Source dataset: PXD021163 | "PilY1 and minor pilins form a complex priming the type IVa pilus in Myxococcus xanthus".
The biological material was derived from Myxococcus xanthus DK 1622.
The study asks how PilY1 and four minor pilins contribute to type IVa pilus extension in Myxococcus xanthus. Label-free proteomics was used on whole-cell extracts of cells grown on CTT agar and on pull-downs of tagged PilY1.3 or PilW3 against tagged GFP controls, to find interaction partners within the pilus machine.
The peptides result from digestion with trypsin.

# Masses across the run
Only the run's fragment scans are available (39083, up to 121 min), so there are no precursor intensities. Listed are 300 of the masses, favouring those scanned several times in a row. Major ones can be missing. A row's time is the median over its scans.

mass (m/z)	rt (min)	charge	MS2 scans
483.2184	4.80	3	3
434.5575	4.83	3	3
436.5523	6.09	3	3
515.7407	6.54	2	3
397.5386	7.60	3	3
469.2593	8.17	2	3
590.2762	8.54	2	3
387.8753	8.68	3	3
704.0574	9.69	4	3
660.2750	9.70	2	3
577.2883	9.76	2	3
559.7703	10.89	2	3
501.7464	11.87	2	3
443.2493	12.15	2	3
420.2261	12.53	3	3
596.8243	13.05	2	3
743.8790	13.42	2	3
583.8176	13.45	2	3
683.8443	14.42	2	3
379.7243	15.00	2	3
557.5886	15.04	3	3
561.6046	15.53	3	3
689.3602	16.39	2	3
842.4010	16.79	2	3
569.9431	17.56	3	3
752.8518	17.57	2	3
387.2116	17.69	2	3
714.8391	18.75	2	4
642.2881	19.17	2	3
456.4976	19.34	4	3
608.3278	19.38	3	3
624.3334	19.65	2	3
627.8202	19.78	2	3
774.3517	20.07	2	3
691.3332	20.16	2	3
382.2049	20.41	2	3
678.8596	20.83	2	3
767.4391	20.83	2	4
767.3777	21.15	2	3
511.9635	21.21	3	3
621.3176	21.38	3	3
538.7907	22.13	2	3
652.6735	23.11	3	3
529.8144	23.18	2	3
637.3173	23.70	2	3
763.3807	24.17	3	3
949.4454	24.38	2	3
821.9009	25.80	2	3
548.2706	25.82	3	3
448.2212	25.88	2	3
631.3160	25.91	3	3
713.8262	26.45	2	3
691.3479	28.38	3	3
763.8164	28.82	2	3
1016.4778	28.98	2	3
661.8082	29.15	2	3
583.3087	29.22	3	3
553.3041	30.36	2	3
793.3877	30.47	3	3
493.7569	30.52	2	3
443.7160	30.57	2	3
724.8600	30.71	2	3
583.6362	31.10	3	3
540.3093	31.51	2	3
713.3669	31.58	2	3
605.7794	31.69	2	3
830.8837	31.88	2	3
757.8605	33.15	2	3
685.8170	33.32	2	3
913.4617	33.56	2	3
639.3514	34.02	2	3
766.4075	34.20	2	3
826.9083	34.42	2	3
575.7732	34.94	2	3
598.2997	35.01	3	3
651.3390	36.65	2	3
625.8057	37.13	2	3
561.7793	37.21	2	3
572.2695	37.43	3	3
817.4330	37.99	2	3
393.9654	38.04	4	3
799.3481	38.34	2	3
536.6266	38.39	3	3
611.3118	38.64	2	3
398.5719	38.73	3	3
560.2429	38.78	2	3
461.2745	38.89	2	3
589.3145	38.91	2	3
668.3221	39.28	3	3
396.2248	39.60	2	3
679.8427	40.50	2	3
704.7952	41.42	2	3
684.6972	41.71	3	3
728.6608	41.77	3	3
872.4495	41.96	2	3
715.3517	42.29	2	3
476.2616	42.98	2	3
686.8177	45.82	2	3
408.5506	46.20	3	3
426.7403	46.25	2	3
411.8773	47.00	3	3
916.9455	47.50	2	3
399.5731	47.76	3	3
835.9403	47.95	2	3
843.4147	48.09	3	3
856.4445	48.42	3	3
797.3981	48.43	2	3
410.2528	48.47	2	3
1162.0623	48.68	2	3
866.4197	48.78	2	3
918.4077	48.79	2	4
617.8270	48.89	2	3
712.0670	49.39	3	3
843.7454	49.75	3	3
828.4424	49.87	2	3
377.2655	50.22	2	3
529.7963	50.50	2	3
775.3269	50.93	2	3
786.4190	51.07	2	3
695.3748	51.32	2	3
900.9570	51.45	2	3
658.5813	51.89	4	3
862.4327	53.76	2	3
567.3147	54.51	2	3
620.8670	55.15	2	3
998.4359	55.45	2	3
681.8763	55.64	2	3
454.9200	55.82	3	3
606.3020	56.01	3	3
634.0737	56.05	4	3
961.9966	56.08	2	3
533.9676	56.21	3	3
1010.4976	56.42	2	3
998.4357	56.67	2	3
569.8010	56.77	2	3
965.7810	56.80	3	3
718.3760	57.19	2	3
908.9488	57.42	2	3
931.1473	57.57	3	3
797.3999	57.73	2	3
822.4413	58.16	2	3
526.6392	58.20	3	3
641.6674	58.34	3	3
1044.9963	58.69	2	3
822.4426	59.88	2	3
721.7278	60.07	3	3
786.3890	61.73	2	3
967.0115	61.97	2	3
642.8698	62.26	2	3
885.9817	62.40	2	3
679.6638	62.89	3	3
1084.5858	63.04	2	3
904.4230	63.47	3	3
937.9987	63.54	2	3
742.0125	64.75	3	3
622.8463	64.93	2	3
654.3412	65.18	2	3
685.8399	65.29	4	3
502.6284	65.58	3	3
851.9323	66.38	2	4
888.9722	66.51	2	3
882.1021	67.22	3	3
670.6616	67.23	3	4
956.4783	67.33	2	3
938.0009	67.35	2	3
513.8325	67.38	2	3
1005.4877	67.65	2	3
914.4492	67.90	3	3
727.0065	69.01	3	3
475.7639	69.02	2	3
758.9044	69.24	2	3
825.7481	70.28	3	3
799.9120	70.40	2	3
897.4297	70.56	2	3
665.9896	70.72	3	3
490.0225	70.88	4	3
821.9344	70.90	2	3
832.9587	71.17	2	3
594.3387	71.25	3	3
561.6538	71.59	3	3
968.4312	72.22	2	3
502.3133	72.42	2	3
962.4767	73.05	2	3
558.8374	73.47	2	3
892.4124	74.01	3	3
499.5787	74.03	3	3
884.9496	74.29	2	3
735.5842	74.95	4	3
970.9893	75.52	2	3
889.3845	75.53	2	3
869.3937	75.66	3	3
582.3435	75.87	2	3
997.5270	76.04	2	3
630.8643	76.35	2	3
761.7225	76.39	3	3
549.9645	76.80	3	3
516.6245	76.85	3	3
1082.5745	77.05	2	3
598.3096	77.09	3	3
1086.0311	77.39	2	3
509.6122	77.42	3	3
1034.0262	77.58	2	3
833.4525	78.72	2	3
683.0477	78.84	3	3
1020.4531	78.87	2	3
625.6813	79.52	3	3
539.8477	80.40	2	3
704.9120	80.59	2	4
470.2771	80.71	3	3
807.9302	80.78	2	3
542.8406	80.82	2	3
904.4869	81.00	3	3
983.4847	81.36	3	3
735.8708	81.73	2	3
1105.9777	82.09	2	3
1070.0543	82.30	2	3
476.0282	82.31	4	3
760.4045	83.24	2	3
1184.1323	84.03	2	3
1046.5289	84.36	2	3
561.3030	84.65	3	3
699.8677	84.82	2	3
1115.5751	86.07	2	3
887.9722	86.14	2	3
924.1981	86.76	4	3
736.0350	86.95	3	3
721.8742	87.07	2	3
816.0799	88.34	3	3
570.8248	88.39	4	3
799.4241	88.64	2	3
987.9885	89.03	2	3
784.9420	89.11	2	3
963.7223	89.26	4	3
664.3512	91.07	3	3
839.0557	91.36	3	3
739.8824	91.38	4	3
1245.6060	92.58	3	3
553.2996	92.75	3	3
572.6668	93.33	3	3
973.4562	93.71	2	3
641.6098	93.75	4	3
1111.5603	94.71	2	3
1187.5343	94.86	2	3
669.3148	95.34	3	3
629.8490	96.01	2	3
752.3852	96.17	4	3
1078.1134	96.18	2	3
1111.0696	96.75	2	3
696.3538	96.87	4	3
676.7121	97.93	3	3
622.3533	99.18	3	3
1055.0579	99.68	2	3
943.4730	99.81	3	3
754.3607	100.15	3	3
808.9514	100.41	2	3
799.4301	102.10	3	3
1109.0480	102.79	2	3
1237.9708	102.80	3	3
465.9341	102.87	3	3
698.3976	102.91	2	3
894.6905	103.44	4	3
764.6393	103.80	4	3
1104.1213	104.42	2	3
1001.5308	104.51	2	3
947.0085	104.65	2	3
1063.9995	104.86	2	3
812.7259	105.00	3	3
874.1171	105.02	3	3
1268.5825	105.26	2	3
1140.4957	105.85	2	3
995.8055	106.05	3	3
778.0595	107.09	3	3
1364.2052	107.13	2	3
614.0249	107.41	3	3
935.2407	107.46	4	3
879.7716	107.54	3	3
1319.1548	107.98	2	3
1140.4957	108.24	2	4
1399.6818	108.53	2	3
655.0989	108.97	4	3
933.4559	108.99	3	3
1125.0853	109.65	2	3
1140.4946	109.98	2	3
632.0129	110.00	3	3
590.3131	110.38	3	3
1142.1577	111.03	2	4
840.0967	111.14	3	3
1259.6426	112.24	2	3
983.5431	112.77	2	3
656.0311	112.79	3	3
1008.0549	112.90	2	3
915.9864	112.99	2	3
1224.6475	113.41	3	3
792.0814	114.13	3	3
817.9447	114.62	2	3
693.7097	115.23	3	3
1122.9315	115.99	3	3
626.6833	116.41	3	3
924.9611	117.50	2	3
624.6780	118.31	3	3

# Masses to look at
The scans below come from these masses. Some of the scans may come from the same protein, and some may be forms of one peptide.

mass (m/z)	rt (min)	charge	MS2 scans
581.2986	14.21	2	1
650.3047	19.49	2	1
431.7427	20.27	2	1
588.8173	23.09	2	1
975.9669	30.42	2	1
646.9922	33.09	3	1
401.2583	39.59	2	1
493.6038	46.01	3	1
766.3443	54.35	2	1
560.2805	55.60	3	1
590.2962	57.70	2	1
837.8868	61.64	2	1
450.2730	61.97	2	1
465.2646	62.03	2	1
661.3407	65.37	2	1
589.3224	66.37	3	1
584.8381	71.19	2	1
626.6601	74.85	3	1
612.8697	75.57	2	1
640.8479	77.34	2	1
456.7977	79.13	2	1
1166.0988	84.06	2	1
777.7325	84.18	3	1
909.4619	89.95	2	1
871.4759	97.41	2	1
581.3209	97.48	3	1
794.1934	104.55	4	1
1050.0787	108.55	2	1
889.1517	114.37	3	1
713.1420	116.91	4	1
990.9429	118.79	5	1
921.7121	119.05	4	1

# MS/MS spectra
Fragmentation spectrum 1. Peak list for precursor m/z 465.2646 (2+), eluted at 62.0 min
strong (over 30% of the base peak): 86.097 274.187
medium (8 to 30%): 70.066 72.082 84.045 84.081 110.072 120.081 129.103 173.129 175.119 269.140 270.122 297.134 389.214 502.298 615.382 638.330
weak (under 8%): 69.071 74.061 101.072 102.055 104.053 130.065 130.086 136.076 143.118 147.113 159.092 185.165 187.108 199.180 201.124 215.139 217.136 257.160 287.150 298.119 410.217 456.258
Assigned peaks: 72.082 = imm V, 84.045 = imm Q-NH3, 86.097 = imm L/I, 101.072 = a1, 159.092 = imm W, 175.119 = y1, 257.160 = y2-NH3, 274.187 = y2, 287.150 = a2, 297.134 = b2-H2O, 298.119 = b2-NH3, 389.214 = y3, 410.217 = b3-H2O, 456.258 = precursor-H2O^2, 502.298 = y4, 615.382 = y5, 638.330 = b5-H2O
Possible identities:
- QWIIDVR | 0.99
Protein: SNF2/helicase domain protein (MXAN_5351, Q1D1H2)

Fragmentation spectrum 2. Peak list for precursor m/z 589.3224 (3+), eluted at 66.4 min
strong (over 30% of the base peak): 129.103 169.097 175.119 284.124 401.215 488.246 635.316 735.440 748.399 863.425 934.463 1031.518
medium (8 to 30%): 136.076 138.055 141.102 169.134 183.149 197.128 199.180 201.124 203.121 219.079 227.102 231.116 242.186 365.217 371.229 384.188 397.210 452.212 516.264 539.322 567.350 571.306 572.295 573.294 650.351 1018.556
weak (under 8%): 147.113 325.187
Assigned peaks: 141.102 = int. PA-CO, 169.097 = int. PA, 169.134 = int. PV-CO, 175.119 = y1, 197.128 = int. PV, 227.102 = int. EP, 242.186 = b2, 284.124 = int. PAD, 365.217 = int. PVPA, 371.229 = b3, 384.188 = y3-NH3, 397.210 = int. PADL, 401.215 = y3, 452.212 = int. PAPAD, 488.246 = y4, 516.264 = y9^2, 567.350 = b5, 635.316 = y5, 735.440 = b7, 748.399 = y6, 863.425 = y7, 934.463 = y8, 1018.556 = b10, 1031.518 = y9
Possible identities:
- LKEPVPAPADLFSPER | 0.99
Protein: Transglycosylase SLT domain protein (MXAN_4034, Q1D560)

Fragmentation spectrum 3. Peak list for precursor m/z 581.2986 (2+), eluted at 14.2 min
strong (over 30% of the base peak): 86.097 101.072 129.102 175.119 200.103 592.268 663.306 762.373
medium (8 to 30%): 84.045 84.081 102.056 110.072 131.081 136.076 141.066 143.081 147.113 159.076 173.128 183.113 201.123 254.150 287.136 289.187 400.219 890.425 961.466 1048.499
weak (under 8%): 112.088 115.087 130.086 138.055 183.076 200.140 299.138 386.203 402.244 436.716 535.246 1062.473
Assigned peaks: 84.045 = imm E-H2O, 86.097 = imm L/I, 101.072 = imm Q, 102.056 = imm E, 112.088 = imm R-NH3, 131.081 = int. SA-CO, 141.066 = int. SA-H2O, 159.076 = int. SA, 173.128 = a2, 175.119 = y1, 183.113 = b2-H2O, 200.103 = int. AQ, 201.123 = b2, 254.150 = b3-H2O, 287.136 = y2-NH3, 386.203 = int. SAQV, 400.219 = b4, 436.716 = y9-H2O^2, 535.246 = y5, 592.268 = y6, 663.306 = y7, 762.373 = y8, 890.425 = y9, 961.466 = y10, 1048.499 = y11
Possible identities:
- ISAQVAGSSGER | 0.99
Protein: SNF2/helicase domain protein (MXAN_5351, Q1D1H2)

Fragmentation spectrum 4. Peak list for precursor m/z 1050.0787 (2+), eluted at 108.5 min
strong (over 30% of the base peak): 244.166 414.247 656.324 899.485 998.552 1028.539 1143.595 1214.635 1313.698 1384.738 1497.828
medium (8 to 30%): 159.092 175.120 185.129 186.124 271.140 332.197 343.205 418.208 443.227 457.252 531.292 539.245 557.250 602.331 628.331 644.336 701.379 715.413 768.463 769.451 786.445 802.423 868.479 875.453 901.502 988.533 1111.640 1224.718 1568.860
Assigned peaks: 175.120 = y1, 271.140 = b3, 332.197 = int. FLA, 343.205 = y3, 418.208 = b4, 443.227 = int. NQVT, 457.252 = y4, 531.292 = b5, 602.331 = b6, 701.379 = y6, 715.413 = b7, 786.445 = b8, 802.423 = y7, 901.502 = y8, 1143.595 = y10, 1214.635 = y11, 1313.698 = y12, 1384.738 = y13, 1497.828 = y14, 1568.860 = y15
Possible identities:
- AAQFLALAVANQVTMLNPAR | 0.99
Protein: Glucokinase (glcK, Q1CYA3)
Further peaks fit a co-eluting peptide: LALTFDDVLLVPGESSVVPK (2+, m/z 1050.09): 185.129 = b2, 244.166 = y2, 875.453 = b8, 899.485 = y9, 988.533 = b9, 998.552 = y10, 1111.640 = y11, 1224.718 = y12

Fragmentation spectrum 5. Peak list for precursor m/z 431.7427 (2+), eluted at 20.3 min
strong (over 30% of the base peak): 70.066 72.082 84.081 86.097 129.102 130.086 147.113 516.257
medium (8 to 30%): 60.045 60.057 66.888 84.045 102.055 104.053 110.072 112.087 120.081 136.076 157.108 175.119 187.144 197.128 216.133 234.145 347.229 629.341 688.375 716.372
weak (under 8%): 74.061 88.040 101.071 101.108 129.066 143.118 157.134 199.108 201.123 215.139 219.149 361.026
Assigned peaks: 60.045 = imm S, 70.066 = imm P, 84.081 = imm K-NH3, 86.097 = imm L/I, 88.040 = imm D, 101.108 = imm K, 112.087 = imm R-NH3, 120.081 = imm F, 129.102 = y1-H2O, 130.086 = y1-NH3, 147.113 = y1, 201.123 = int. LS, 216.133 = y2-H2O, 234.145 = y2, 347.229 = y3, 516.257 = b4, 629.341 = b5, 688.375 = a6, 716.372 = b6
Possible identities:
- RPFDLSK | 0.98
Protein: histidine kinase (hsfB, Q1D1F8)

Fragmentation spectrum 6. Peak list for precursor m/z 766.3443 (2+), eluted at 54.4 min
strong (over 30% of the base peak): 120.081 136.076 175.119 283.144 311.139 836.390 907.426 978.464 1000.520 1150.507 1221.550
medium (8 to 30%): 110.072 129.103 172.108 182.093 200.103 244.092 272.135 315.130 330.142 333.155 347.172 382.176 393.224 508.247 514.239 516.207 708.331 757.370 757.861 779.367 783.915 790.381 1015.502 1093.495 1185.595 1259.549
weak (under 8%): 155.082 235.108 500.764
Assigned peaks: 120.081 = imm F, 136.076 = imm Y, 175.119 = y1, 235.108 = int. YA, 244.092 = int. AGD, 283.144 = a2, 311.139 = b2, 315.130 = int. AGDA, 382.176 = b3, 393.224 = y3, 508.247 = y4, 708.331 = y6, 779.367 = y7, 836.390 = y8, 907.426 = y9, 978.464 = y10, 1093.495 = y11, 1150.507 = y12, 1221.550 = y13
Possible identities:
- FYAGDAAGAAEDFAR | 0.99
Protein: Transglycosylase SLT domain protein (MXAN_4034, Q1D560)
Further peaks fit a co-eluting peptide: QAFGQPIGEFQGPR (2+, m/z 766.39): 200.103 = b2, 347.172 = b3, 790.381 = y7, 1000.520 = y9, 1185.595 = y11

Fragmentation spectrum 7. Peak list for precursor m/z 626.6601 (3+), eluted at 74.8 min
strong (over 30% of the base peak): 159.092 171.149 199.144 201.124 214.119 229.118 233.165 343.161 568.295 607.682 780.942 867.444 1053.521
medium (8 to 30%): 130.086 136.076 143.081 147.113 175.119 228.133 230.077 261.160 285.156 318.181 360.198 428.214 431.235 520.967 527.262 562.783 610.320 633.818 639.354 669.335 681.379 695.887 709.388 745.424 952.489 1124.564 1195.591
Assigned peaks: 143.081 = int. AA, 159.092 = imm W, 171.149 = a2, 175.119 = y1, 199.144 = b2, 201.124 = int. DL-CO, 214.119 = int. VN, 229.118 = int. DL, 230.077 = int. ND, 285.156 = int. AAAA, 343.161 = int. NDL, 360.198 = y4, 428.214 = b4, 431.235 = y5, 527.262 = y10^2, 562.783 = y11^2, 568.295 = y6, 633.818 = y13^2, 669.335 = y14^2, 681.379 = y7, 867.444 = y9, 1053.521 = y10, 1124.564 = y11, 1195.591 = y12
Possible identities:
- VVNDLAAAAWGELHAGAGR | 0.99
Protein: Glucokinase (glcK, Q1CYA3)

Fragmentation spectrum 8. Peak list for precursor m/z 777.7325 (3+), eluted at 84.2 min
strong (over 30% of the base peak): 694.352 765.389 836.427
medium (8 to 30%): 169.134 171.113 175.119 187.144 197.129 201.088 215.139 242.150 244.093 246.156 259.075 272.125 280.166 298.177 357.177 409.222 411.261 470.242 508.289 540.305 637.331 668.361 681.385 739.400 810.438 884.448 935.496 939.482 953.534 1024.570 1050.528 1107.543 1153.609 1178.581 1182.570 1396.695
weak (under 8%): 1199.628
Assigned peaks: 171.113 = int. VA, 175.119 = y1, 187.144 = a2, 197.129 = b2-H2O, 201.088 = int. AE, 215.139 = b2, 242.150 = int. VAA, 244.093 = int. AGD, 246.156 = y2, 272.125 = int. AAE, 280.166 = int. TPV-H2O, 298.177 = int. TPV, 357.177 = int. DVAA, 409.222 = y3, 411.261 = b4, 508.289 = y4, 540.305 = int. PVTLE, 637.331 = y5, 668.361 = int. PVTLEQ, 694.352 = y6, 765.389 = y7, 836.427 = y8, 935.496 = y9, 953.534 = b9, 1024.570 = b10, 1050.528 = y10, 1107.543 = y11, 1153.609 = b11, 1178.581 = y12, 1396.695 = b14
Possible identities:
- ITPVTLEQAAEAGDVAAGEVYAR | 0.99
Protein: Glucokinase (glcK, Q1CYA3)

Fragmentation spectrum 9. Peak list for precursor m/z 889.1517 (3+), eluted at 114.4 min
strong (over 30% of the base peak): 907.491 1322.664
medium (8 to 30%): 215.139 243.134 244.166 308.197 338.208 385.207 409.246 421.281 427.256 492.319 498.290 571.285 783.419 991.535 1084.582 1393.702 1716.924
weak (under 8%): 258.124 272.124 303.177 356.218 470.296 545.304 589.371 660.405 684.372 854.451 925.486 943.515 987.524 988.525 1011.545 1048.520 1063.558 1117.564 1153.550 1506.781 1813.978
Assigned peaks: 215.139 = a2, 243.134 = b2, 258.124 = int. AW, 308.197 = int. PPL, 338.208 = b3-H2O, 356.218 = b3, 409.246 = b4-H2O, 421.281 = int. PPLL, 427.256 = b4, 470.296 = a5, 492.319 = int. PPLLA, 498.290 = b5, 589.371 = int. PAPPLL, 684.372 = b6, 854.451 = y7, 907.491 = y16^2, 925.486 = y8, 991.535 = y18^2, 1084.582 = y19^2, 1322.664 = y11, 1393.702 = y12, 1506.781 = y13, 1716.924 = y15, 1813.978 = y16
Possible identities:
- ELLAAWPAPPLLAPYHAFYLGQAR | 0.98
Protein: Transglycosylase SLT domain protein (MXAN_4034, Q1D560)

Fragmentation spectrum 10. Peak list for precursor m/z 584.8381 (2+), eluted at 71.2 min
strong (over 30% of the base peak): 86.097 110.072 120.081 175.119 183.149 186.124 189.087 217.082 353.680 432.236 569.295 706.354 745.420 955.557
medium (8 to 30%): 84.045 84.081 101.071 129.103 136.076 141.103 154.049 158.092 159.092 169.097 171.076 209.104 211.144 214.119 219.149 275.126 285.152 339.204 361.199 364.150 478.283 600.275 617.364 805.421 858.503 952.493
Assigned peaks: 86.097 = imm L/I, 158.092 = y1-NH3, 175.119 = y1, 186.124 = a2, 214.119 = b2, 339.204 = int. PLGA, 478.283 = y9^2, 617.364 = y5, 745.420 = y7, 858.503 = y8, 955.557 = y9
Possible identities:
- NVPLGALLTDR | 0.99
Protein: Glucokinase (glcK, Q1CYA3)

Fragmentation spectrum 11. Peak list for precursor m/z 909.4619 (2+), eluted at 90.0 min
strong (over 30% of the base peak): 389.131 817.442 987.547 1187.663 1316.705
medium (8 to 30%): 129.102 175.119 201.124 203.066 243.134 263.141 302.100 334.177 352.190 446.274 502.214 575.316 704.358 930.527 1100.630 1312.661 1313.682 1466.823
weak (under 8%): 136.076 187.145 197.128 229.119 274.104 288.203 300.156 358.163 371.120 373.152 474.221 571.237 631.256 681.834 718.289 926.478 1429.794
Assigned peaks: 175.119 = y1, 201.124 = int. SL, 203.066 = b2, 229.119 = int. DL, 243.134 = int. LE, 274.104 = b3, 288.203 = y2, 300.156 = int. ADL, 302.100 = int. DAD, 358.163 = int. DLE, 371.120 = b4-H2O, 389.131 = b4, 446.274 = y4, 474.221 = a5, 502.214 = b5, 575.316 = y5, 631.256 = b6, 704.358 = y6, 718.289 = b7, 817.442 = y7, 930.527 = y8, 987.547 = y9, 1100.630 = y10, 1187.663 = y11, 1316.705 = y12, 1429.794 = y13
Possible identities:
- SDADLESLGLIEESALR | 0.99
Protein: histidine kinase (hsfB, Q1D1F8)

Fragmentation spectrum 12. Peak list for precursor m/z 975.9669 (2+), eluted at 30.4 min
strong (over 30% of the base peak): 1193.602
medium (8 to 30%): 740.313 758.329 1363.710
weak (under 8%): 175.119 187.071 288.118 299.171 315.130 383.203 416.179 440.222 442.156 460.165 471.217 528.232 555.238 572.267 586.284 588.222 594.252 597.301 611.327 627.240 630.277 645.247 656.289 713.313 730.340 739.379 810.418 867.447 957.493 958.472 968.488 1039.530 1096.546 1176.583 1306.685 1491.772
Assigned peaks: 175.119 = y1, 187.071 = int. GE, 288.118 = int. TGE, 299.171 = int. QGL, 315.130 = int. GEQ, 416.179 = int. TGEQ, 440.222 = y4-NH3, 442.156 = b5-H2O, 460.165 = b5, 588.222 = b6, 597.301 = y13^2, 611.327 = y6, 627.240 = b7-H2O, 645.247 = b7, 730.340 = a8, 739.379 = y7, 740.313 = b8-H2O, 758.329 = b8, 810.418 = y8, 867.447 = y9, 968.488 = y10, 1039.530 = y11, 1096.546 = y12, 1176.583 = y13-NH3, 1193.602 = y13, 1306.685 = y14, 1363.710 = y15, 1491.772 = y16
Possible identities:
- GDTGEQGLPGATGAQGPQGPR | 0.99
Protein: Collagen triple helix repeat protein (MXAN_5295, Q1D1M7)

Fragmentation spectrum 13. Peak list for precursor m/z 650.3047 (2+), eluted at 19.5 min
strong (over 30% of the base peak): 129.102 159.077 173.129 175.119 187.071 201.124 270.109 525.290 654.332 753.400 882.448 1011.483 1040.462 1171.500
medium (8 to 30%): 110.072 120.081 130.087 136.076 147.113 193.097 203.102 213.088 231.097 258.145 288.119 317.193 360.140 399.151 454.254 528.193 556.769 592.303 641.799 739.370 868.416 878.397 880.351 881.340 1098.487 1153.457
Assigned peaks: 110.072 = imm H, 159.077 = a2, 175.119 = y1, 187.071 = b2, 203.102 = int. TE-CO, 213.088 = int. TE-H2O, 231.097 = int. TE, 270.109 = b3-H2O, 288.119 = b3, 317.193 = y3, 360.140 = int. TEE, 399.151 = b4-H2O, 454.254 = y4, 525.290 = y5, 528.193 = b5-H2O, 556.769 = y10^2, 654.332 = y6, 753.400 = y7, 882.448 = y8, 1011.483 = y9
Possible identities:
- DATEEVEAHAAR selected as M+1 | 0.99
Protein: Transglycosylase SLT domain protein (MXAN_4034, Q1D560)

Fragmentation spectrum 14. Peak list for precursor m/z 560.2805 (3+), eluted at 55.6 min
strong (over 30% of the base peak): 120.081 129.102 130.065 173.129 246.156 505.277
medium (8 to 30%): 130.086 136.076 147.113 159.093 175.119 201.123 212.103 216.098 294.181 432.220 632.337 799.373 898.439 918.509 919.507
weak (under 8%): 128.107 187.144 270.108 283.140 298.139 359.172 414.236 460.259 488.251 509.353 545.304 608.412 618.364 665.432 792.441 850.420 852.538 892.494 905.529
Assigned peaks: 120.081 = imm F, 175.119 = y1, 246.156 = y2, 270.108 = b3-H2O, 432.220 = y4, 488.251 = y13^3, 545.304 = y5, 632.337 = y6, 799.373 = b7-H2O, 898.439 = b8-H2O
Possible identities:
- ESAFRPEVMSIADAR | 0.90
Protein: Transglycosylase SLT domain protein (MXAN_4034, Q1D560)

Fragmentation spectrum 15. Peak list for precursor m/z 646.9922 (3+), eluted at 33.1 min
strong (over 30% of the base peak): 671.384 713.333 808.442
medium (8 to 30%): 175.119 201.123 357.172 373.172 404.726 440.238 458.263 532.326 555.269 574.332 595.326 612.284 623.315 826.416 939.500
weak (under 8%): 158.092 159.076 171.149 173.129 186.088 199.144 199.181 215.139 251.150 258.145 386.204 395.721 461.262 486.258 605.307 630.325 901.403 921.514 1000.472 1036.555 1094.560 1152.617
Assigned peaks: 158.092 = y1-NH3, 159.076 = int. TG, 173.129 = a2, 175.119 = y1, 186.088 = int. NA, 201.123 = b2, 215.139 = int. IT, 357.172 = y7^2, 386.204 = b4, 440.238 = y4, 555.269 = y5, 612.284 = y6, 713.333 = y7, 826.416 = y8, 901.403 = b10, 939.500 = y9, 1000.472 = b11, 1152.617 = y12
Possible identities:
- LSNADTGQGGVLITGN(deam)GHAR | 0.98
Protein: Haem-binding uptake Tiki superfamily ChaN domain-containing protein (MXAN_5515, Q1D115)

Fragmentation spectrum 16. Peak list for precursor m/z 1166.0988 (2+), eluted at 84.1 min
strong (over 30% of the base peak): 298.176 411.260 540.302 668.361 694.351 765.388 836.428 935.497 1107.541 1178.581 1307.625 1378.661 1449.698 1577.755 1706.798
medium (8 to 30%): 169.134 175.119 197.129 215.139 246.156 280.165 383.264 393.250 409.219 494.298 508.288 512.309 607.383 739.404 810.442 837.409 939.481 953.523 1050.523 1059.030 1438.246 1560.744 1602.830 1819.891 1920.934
The same neutral mass as scan 8, in a different charge state and at about the same time. The peaks in common include that scan's y4, y6, y7, y8, y9, y10, y11 and y12.
Assigned peaks: 175.119 = y1, 197.129 = b2-H2O, 215.139 = b2, 246.156 = y2, 280.165 = int. TPV-H2O, 298.176 = int. TPV, 383.264 = a4, 393.250 = b4-H2O, 409.219 = y3, 411.260 = b4, 494.298 = b5-H2O, 508.288 = y4, 512.309 = b5, 540.302 = int. PVTLE, 607.383 = b6-H2O, 668.361 = int. PVTLEQ, 694.351 = y6, 765.388 = y7, 836.428 = y8, 935.497 = y9, 953.523 = b9, 1050.523 = y10, 1059.030 = y21^2, 1107.541 = y11, 1178.581 = y12, 1307.625 = y13, 1378.661 = y14, 1449.698 = y15, 1560.744 = y16-NH3, 1577.755 = y16, 1706.798 = y17, 1819.891 = y18, 1920.934 = y19
Possible identities:
- ITPVTLEQAAEAGDVAAGEVYAR | 0.99
Protein: Glucokinase (glcK, Q1CYA3)

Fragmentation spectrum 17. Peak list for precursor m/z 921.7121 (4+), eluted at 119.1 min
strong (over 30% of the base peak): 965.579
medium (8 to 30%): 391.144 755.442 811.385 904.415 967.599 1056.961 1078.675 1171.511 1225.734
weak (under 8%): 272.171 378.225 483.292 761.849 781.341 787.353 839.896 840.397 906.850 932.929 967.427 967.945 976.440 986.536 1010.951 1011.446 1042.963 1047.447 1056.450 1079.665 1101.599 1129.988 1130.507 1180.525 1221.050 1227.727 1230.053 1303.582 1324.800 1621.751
Assigned peaks: 378.225 = y6^2, 483.292 = y8^2, 755.442 = y6, 761.849 = b14^2, 787.353 = b22^3, 811.385 = b15^2, 839.896 = b16^2, 840.397 = b16^2 13C, 904.415 = b17^2, 932.929 = b18^2, 965.579 = y8, 967.427 = b19-H2O^2, 976.440 = b19^2, 1047.447 = b20-H2O^2, 1056.450 = b20^2, 1056.961 = b20^2 13C, 1078.675 = y9, 1129.988 = b21^2, 1171.511 = b22-H2O^2, 1180.525 = b22^2, 1221.050 = b23-H2O^2, 1225.734 = y10, 1230.053 = b23^2, 1303.582 = b24^2, 1324.800 = y11, 1621.751 = b15
Possible identities:
- IVQDHGGSFHVDTEVGEGSC(cam)FTVFLPIPLQLER | 0.90
Protein: histidine kinase (hsfB, Q1D1F8)

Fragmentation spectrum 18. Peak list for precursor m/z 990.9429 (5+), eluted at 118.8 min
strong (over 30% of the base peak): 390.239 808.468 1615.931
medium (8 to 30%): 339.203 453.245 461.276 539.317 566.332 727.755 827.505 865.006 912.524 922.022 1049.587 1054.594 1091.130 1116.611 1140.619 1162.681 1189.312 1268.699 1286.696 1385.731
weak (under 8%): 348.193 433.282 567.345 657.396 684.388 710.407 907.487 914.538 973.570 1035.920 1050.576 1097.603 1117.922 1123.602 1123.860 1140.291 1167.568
Assigned peaks: no ion series assigned
Possible identities: no peptide assigned

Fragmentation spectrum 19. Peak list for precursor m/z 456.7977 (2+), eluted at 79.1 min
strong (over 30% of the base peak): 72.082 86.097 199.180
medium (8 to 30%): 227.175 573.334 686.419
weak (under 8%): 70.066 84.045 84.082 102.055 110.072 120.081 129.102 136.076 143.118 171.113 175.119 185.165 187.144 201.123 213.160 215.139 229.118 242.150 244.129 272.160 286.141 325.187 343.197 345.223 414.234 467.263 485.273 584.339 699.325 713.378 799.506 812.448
Assigned peaks: 86.097 = imm L/I, 143.118 = int. LG-CO, 171.113 = int. LG, 175.119 = y1, 199.180 = a2, 201.123 = int. LD-CO, 227.175 = b2, 229.118 = int. LD, 286.141 = int. DLG, 345.223 = y3, 573.334 = y5, 686.419 = y6, 799.506 = y7
Possible identities:
- LLLDLGLR | 0.99
Protein: SNF2/helicase domain protein (MXAN_5351, Q1D1H2)

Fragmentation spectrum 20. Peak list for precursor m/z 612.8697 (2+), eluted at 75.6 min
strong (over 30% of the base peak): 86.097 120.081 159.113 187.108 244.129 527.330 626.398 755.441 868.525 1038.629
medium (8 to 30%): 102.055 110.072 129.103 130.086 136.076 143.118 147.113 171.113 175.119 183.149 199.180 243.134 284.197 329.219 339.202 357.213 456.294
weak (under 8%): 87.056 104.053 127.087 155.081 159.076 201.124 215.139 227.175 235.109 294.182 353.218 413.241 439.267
Assigned peaks: 86.097 = imm L/I, 102.055 = imm E, 143.118 = int. GL-CO, 159.113 = a2, 171.113 = int. GL, 175.119 = y1, 187.108 = b2, 199.180 = int. LL-CO, 215.139 = int. LE-CO, 227.175 = int. LL, 243.134 = int. LE, 244.129 = b3, 284.197 = int. GLL, 329.219 = a4, 339.202 = b4-H2O, 353.218 = int. APAL, 357.213 = b4, 413.241 = int. GLLE, 439.267 = y4-NH3, 456.294 = y4, 527.330 = y5, 626.398 = y6, 755.441 = y7, 868.525 = y8, 1038.629 = y10
Possible identities:
- SVGLLEVAPALR | 0.99
Protein: Haem-binding uptake Tiki superfamily ChaN domain-containing protein (MXAN_5515, Q1D115)

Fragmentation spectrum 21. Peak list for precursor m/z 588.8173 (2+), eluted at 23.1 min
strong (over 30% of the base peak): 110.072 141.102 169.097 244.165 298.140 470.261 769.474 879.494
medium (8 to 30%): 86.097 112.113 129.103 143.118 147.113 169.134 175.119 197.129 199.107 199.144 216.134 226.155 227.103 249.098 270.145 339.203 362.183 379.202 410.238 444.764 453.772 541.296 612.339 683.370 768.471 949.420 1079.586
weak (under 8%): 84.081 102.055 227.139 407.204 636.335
Assigned peaks: 84.081 = imm K-NH3, 102.055 = imm E, 129.103 = y1-H2O, 141.102 = a2, 147.113 = y1, 169.097 = b2, 169.134 = int. PV-CO, 197.129 = int. PV, 199.107 = int. EP-CO, 226.155 = y2-H2O, 227.103 = int. EP, 227.139 = y2-NH3, 244.165 = y2, 270.145 = a3, 298.140 = b3, 339.203 = int. PVAA, 410.238 = int. PVAAA, 470.261 = y4, 541.296 = y5, 612.339 = y6, 636.335 = b7, 683.370 = y7, 879.494 = y9
Possible identities:
- PAEPVAAAPEPK | 0.99
Protein: SNF2/helicase domain protein (MXAN_5351, Q1D1H2)

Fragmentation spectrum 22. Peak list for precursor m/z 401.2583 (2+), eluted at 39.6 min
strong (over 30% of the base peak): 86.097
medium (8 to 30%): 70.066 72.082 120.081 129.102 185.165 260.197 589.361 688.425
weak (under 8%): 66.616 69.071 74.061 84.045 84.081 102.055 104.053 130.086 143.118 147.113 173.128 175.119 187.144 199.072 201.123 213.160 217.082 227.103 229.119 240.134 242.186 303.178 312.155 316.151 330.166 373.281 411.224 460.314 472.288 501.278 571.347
Assigned peaks: 72.082 = imm V, 84.045 = imm E-H2O, 84.081 = imm K-NH3, 86.097 = imm L/I, 102.055 = imm E, 129.102 = y1-H2O, 130.086 = y1-NH3, 147.113 = y1, 173.128 = int. SL-CO, 185.165 = a2, 199.072 = int. ES-H2O, 201.123 = int. SL, 213.160 = b2, 217.082 = int. ES, 229.119 = int. VE, 242.186 = y2-H2O, 260.197 = y2, 312.155 = int. ESL-H2O, 316.151 = int. VES, 330.166 = int. ESL, 373.281 = y3, 411.224 = b4-H2O, 460.314 = y4, 571.347 = y5-H2O, 589.361 = y5, 688.425 = y6
Possible identities:
- IVESLLK | 0.99
Protein: histidine kinase (hsfB, Q1D1F8)

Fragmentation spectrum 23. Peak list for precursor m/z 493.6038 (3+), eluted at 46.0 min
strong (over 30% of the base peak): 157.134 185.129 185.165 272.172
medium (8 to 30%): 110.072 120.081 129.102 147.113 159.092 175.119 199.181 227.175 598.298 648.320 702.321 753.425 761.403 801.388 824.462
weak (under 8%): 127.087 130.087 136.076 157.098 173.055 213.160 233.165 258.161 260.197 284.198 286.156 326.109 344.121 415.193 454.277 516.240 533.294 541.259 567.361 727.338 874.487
Assigned peaks: 110.072 = imm H, 129.102 = y1-H2O, 130.087 = y1-NH3, 147.113 = y1, 185.165 = a2, 213.160 = b2, 260.197 = y2, 454.277 = y4, 567.361 = y5, 753.425 = y7, 824.462 = y8
Possible identities:
- LVDGGGGVAGELGHIK | 0.90
Protein: Glucokinase (glcK, Q1CYA3)
Further peaks fit a co-eluting peptide: ALVWEDPR (2+, m/z 493.26): 175.119 = y1, 185.129 = b2, 272.172 = y2, 284.198 = b3, 516.240 = y4, 702.321 = y5, 801.388 = y6

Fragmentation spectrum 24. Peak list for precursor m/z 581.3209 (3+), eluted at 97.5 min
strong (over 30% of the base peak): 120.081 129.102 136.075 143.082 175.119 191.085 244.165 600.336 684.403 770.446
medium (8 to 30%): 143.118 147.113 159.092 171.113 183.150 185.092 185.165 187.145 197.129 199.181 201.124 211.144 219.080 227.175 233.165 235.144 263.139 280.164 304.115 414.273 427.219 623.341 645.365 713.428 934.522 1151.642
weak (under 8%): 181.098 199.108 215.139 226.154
Assigned peaks: 129.102 = y1-H2O, 147.113 = y1, 191.085 = a2, 219.080 = b2, 226.154 = y2-H2O, 244.165 = y2, 414.273 = y4, 427.219 = int. PTVE, 600.336 = y6, 713.428 = y7, 770.446 = y8
Possible identities:
- SMPTVELTLGLADGLPK | 0.90
Protein: histidine kinase (hsfB, Q1D1F8)

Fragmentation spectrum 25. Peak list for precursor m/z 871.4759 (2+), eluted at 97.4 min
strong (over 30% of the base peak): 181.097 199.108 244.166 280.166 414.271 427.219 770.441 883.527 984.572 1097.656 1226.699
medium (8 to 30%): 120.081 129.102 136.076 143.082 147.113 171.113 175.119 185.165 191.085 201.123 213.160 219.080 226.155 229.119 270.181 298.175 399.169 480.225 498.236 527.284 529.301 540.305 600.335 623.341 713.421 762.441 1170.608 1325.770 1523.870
Same neutral mass as scan 24, at another charge and at about the same time. The peaks in common include scan 24's b2, y1, y2, y4, y6, y7 and y8.
Assigned peaks: 129.102 = y1-H2O, 147.113 = y1, 171.113 = int. LG, 181.097 = int. PT-H2O, 191.085 = a2, 199.108 = int. PT, 201.123 = int. TV, 219.080 = b2, 226.155 = y2-H2O, 229.119 = int. VE, 244.166 = y2, 280.166 = int. PTV-H2O, 298.175 = int. PTV, 399.169 = b4-H2O, 414.271 = y4, 427.219 = int. PTVE, 498.236 = b5-H2O, 529.301 = y5, 540.305 = int. PTVEL, 600.335 = y6, 713.421 = y7, 762.441 = y15^2, 770.441 = y8, 883.527 = y9, 984.572 = y10, 1097.656 = y11, 1226.699 = y12, 1325.770 = y13, 1523.870 = y15
Possible identities:
- SMPTVELTLGLADGLPK | 0.99
Protein: histidine kinase (hsfB, Q1D1F8)

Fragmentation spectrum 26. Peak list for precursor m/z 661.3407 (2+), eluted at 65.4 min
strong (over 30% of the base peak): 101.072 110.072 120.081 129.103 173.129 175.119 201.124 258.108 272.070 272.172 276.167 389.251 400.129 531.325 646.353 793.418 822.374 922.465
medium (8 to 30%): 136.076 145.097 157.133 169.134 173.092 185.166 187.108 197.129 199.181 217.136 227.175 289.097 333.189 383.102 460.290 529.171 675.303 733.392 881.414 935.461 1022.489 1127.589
Assigned peaks: 120.081 = imm F, 175.119 = y1, 187.108 = b2, 675.303 = y6, 822.374 = y7, 935.461 = y8, 1022.489 = y9
Possible identities:
- VSLSLFADENAR | 0.99
Protein: Collagen triple helix repeat protein (MXAN_5295, Q1D1M7)

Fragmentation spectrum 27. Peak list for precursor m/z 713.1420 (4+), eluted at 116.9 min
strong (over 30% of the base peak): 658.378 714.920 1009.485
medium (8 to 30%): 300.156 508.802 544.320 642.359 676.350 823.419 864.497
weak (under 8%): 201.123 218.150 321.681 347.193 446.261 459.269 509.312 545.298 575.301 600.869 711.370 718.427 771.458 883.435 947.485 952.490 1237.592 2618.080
Assigned peaks: 201.123 = y2-NH3, 218.150 = y2, 300.156 = int. ALD, 347.193 = y3, 446.261 = y4, 459.269 = b8^2, 508.802 = b9^2, 544.320 = b10^2, 575.301 = y5, 600.869 = b11^2, 658.378 = b12^2, 676.350 = y6, 711.370 = y13^2, 714.920 = b13^2, 718.427 = b6, 771.458 = b14^2, 823.419 = y7, 864.497 = b16^2, 1009.485 = y9, 1237.592 = y11
Possible identities:
- TRLPLHQAVALDLLADLGEFTEVEAK | 0.99
Protein: SNF2/helicase domain protein (MXAN_5351, Q1D1H2)

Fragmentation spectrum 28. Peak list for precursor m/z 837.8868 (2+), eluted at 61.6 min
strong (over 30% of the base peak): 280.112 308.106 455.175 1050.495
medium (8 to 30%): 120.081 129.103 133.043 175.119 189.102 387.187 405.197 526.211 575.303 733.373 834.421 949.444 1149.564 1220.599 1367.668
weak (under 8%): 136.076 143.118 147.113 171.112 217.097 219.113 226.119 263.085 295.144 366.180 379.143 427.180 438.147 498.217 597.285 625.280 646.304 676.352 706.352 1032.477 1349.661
Assigned peaks: 120.081 = imm F, 129.103 = y1-H2O, 133.043 = a1, 143.118 = int. AV-CO, 147.113 = y1, 171.112 = int. AV, 219.113 = int. FA, 280.112 = a2, 295.144 = int. FF, 308.106 = b2, 366.180 = int. FFA, 387.187 = y3-H2O, 405.197 = y3, 427.180 = a3, 455.175 = b3, 498.217 = a4, 526.211 = b4, 575.303 = y5, 597.285 = a5, 625.280 = b5, 676.352 = y6, 733.373 = y7, 834.421 = y8, 949.444 = y9, 1032.477 = y10-H2O, 1050.495 = y10, 1149.564 = y11, 1220.599 = y12, 1349.661 = y13-H2O, 1367.668 = y13
Possible identities:
- C(cam)FFAVTDTGTGIEEK | 0.99
Protein: histidine kinase (hsfB, Q1D1F8)

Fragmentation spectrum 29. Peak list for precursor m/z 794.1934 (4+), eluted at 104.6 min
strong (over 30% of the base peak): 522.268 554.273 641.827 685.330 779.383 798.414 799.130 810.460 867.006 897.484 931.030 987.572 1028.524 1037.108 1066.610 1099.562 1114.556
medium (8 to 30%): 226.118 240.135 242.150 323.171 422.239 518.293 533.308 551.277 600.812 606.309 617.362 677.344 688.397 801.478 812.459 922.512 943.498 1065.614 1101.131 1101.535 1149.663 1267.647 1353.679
Assigned peaks: 226.118 = int. PQ, 242.150 = a3, 323.171 = int. PQP, 422.239 = int. PPQV, 518.293 = y4, 551.277 = b10^2, 554.273 = b5, 600.812 = b11^2, 617.362 = y5, 688.397 = y6, 779.383 = b7, 799.130 = y21^3, 801.478 = y7, 810.460 = y14^2, 867.006 = y15^2, 922.512 = y16-NH3^2, 931.030 = y16^2, 987.572 = y17^2, 1037.108 = y18^2, 1101.131 = y19^2, 1149.663 = y20^2
Possible identities:
- TPAHFPQPPQVLQLPRPPELELAVELTR | 0.90
Protein: Transglycosylase SLT domain protein (MXAN_4034, Q1D560)
Further peaks fit a co-eluting peptide: ALGLGTDAIMGNPAAMVLYPSYR (3+, m/z 794.41): 522.268 = y4, 685.330 = y5, 798.414 = y6, 897.484 = y7, 943.498 = b10, 1028.524 = y8, 1099.562 = y9, 1114.556 = b12, 1267.647 = y11, 1353.679 = b15

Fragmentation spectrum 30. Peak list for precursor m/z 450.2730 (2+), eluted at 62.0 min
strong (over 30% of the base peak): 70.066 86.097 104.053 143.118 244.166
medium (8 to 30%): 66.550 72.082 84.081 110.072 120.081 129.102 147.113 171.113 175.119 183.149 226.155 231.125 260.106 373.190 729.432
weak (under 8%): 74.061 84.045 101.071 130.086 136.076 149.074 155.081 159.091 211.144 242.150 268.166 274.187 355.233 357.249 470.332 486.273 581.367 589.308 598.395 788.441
Assigned peaks: 70.066 = imm P, 84.045 = imm Q-NH3, 84.081 = imm K-NH3, 86.097 = imm L/I, 101.071 = imm Q, 104.053 = imm M, 129.102 = y1-H2O, 130.086 = y1-NH3, 143.118 = a2, 147.113 = y1, 171.113 = b2, 183.149 = int. IP-CO, 211.144 = int. IP, 226.155 = y2-H2O, 242.150 = int. QI, 244.166 = y2, 260.106 = int. MQ, 355.233 = int. QII, 357.249 = y3, 373.190 = int. LMQ, 470.332 = y4, 486.273 = int. LMQI, 581.367 = y5-NH3, 598.395 = y5, 729.432 = y6
Possible identities:
- GLMQIIPK | 0.99
Protein: Transglycosylase SLT domain protein (MXAN_4034, Q1D560)

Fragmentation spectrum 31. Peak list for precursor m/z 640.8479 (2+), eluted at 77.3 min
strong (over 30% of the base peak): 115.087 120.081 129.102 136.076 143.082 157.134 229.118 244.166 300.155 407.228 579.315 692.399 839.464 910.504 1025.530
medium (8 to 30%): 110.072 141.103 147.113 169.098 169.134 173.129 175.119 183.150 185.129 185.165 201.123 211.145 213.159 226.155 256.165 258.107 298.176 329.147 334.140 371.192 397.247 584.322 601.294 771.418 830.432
Assigned peaks: 115.087 = a2, 120.081 = imm F, 129.102 = y1-H2O, 136.076 = imm Y, 143.082 = b2, 147.113 = y1, 157.134 = int. AL-CO, 185.129 = int. AL, 201.123 = int. LD-CO, 226.155 = y2-H2O, 229.118 = int. LD, 244.166 = y2, 256.165 = b3, 300.155 = int. ALD, 334.140 = int. DAF, 371.192 = b4, 407.228 = y3, 579.315 = y5, 692.399 = y6, 839.464 = y7, 910.504 = y8, 1025.530 = y9
Possible identities:
- AALDAFLTAYPK | 0.99
Protein: Transglycosylase SLT domain protein (MXAN_4034, Q1D560)

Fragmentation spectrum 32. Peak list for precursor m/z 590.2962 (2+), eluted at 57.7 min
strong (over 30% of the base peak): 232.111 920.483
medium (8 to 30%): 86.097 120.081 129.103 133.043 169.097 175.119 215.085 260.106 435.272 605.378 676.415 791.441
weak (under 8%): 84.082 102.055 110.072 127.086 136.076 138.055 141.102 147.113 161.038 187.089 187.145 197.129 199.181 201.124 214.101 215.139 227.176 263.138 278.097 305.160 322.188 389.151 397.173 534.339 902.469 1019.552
Assigned peaks: 86.097 = imm L/I, 102.055 = imm E, 120.081 = imm F, 133.043 = a1, 175.119 = y1, 232.111 = a2, 260.106 = b2, 305.160 = y2-NH3, 322.188 = y2, 389.151 = b3, 435.272 = y3, 534.339 = y4, 605.378 = y5, 676.415 = y6, 791.441 = y7, 902.469 = y8-H2O, 920.483 = y8, 1019.552 = y9
Possible identities:
- C(cam)VEDAAVLFR | 0.99
Protein: histidine kinase (hsfB, Q1D1F8)

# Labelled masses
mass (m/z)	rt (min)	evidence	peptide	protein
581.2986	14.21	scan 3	ISAQVAGSSGER	SNF2/helicase domain protein (Q1D1H2)
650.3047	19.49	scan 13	DATEEVEAHAAR selected as M+1	Transglycosylase SLT domain protein (Q1D560)
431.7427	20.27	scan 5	RPFDLSK	hsfB
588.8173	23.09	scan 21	PAEPVAAAPEPK	SNF2/helicase domain protein (Q1D1H2)
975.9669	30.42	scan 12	GDTGEQGLPGATGAQGPQGPR	Collagen triple helix repeat protein (Q1D1M7)
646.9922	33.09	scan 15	LSNADTGQGGVLITGN(deam)GHAR	Haem-binding uptake Tiki superfamily ChaN domain-containing protein (Q1D115)
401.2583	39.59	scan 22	IVESLLK	hsfB
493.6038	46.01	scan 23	LVDGGGGVAGELGHIK	glcK
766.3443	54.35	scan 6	FYAGDAAGAAEDFAR	Transglycosylase SLT domain protein (Q1D560)
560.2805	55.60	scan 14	ESAFRPEVMSIADAR	Transglycosylase SLT domain protein (Q1D560)
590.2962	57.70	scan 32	C(cam)VEDAAVLFR	hsfB
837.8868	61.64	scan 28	C(cam)FFAVTDTGTGIEEK	hsfB
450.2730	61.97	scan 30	GLMQIIPK	Transglycosylase SLT domain protein (Q1D560)
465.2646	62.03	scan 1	QWIIDVR	SNF2/helicase domain protein (Q1D1H2)
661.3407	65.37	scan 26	VSLSLFADENAR	Collagen triple helix repeat protein (Q1D1M7)
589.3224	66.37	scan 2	LKEPVPAPADLFSPER	Transglycosylase SLT domain protein (Q1D560)
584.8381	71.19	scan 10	NVPLGALLTDR	glcK
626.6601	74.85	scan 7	VVNDLAAAAWGELHAGAGR	glcK
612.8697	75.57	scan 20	SVGLLEVAPALR	Haem-binding uptake Tiki superfamily ChaN domain-containing protein (Q1D115)
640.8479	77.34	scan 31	AALDAFLTAYPK	Transglycosylase SLT domain protein (Q1D560)
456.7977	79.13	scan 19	LLLDLGLR	SNF2/helicase domain protein (Q1D1H2)
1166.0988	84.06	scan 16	ITPVTLEQAAEAGDVAAGEVYAR	glcK
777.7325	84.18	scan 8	ITPVTLEQAAEAGDVAAGEVYAR	glcK
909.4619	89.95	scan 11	SDADLESLGLIEESALR	hsfB
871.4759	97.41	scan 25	SMPTVELTLGLADGLPK	hsfB
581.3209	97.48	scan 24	SMPTVELTLGLADGLPK	hsfB
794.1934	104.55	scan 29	TPAHFPQPPQVLQLPRPPELELAVELTR	Transglycosylase SLT domain protein (Q1D560)
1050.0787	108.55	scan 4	AAQFLALAVANQVTMLNPAR	glcK
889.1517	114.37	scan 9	ELLAAWPAPPLLAPYHAFYLGQAR	Transglycosylase SLT domain protein (Q1D560)
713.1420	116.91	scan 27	TRLPLHQAVALDLLADLGEFTEVEAK	SNF2/helicase domain protein (Q1D1H2)
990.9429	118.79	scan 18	unlabelled	-
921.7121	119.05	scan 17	IVQDHGGSFHVDTEVGEGSC(cam)FTVFLPIPLQLER	hsfB

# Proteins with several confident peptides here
- Scans 1, 3, 19, 21 and 27: 5 peptides of SNF2/helicase domain protein (MXAN_5351, Q1D1H2). These scans cover residues 53-64, 116-127, 185-191, 437-444 and 567-592 of its 1083 residues.
- Scans 2, 6, 9, 13, 14, 29, 30 and 31: 8 peptides of Transglycosylase SLT domain protein (MXAN_4034, Q1D560). These scans cover residues 74-112, 379-390, 446-473, 479-490, 567-589 and 598-613 of its 711 residues.
- Scans 4, 7, 8, 10, 16 and 23: 5 peptides of Glucokinase (glcK, Q1CYA3). These scans cover residues 87-97, 104-122, 146-161 and 213-255 of its 310 residues.
- Scans 5, 11, 17, 22, 24, 25, 28 and 32: 7 peptides of histidine kinase (hsfB, Q1D1F8). These scans cover residues 335-351, 355-361, 372-388, 393-409, 450-464 and 493-525 of its 527 residues.
- Scans 12 and 26: 2 peptides of Collagen triple helix repeat protein (MXAN_5295, Q1D1M7). These scans cover residues 88-108 and 271-282 of its 326 residues.
- Scans 15 and 20: 2 peptides of Haem-binding uptake Tiki superfamily ChaN domain-containing protein (MXAN_5515, Q1D115). These scans cover residues 219-238 and 258-269 of its 309 residues.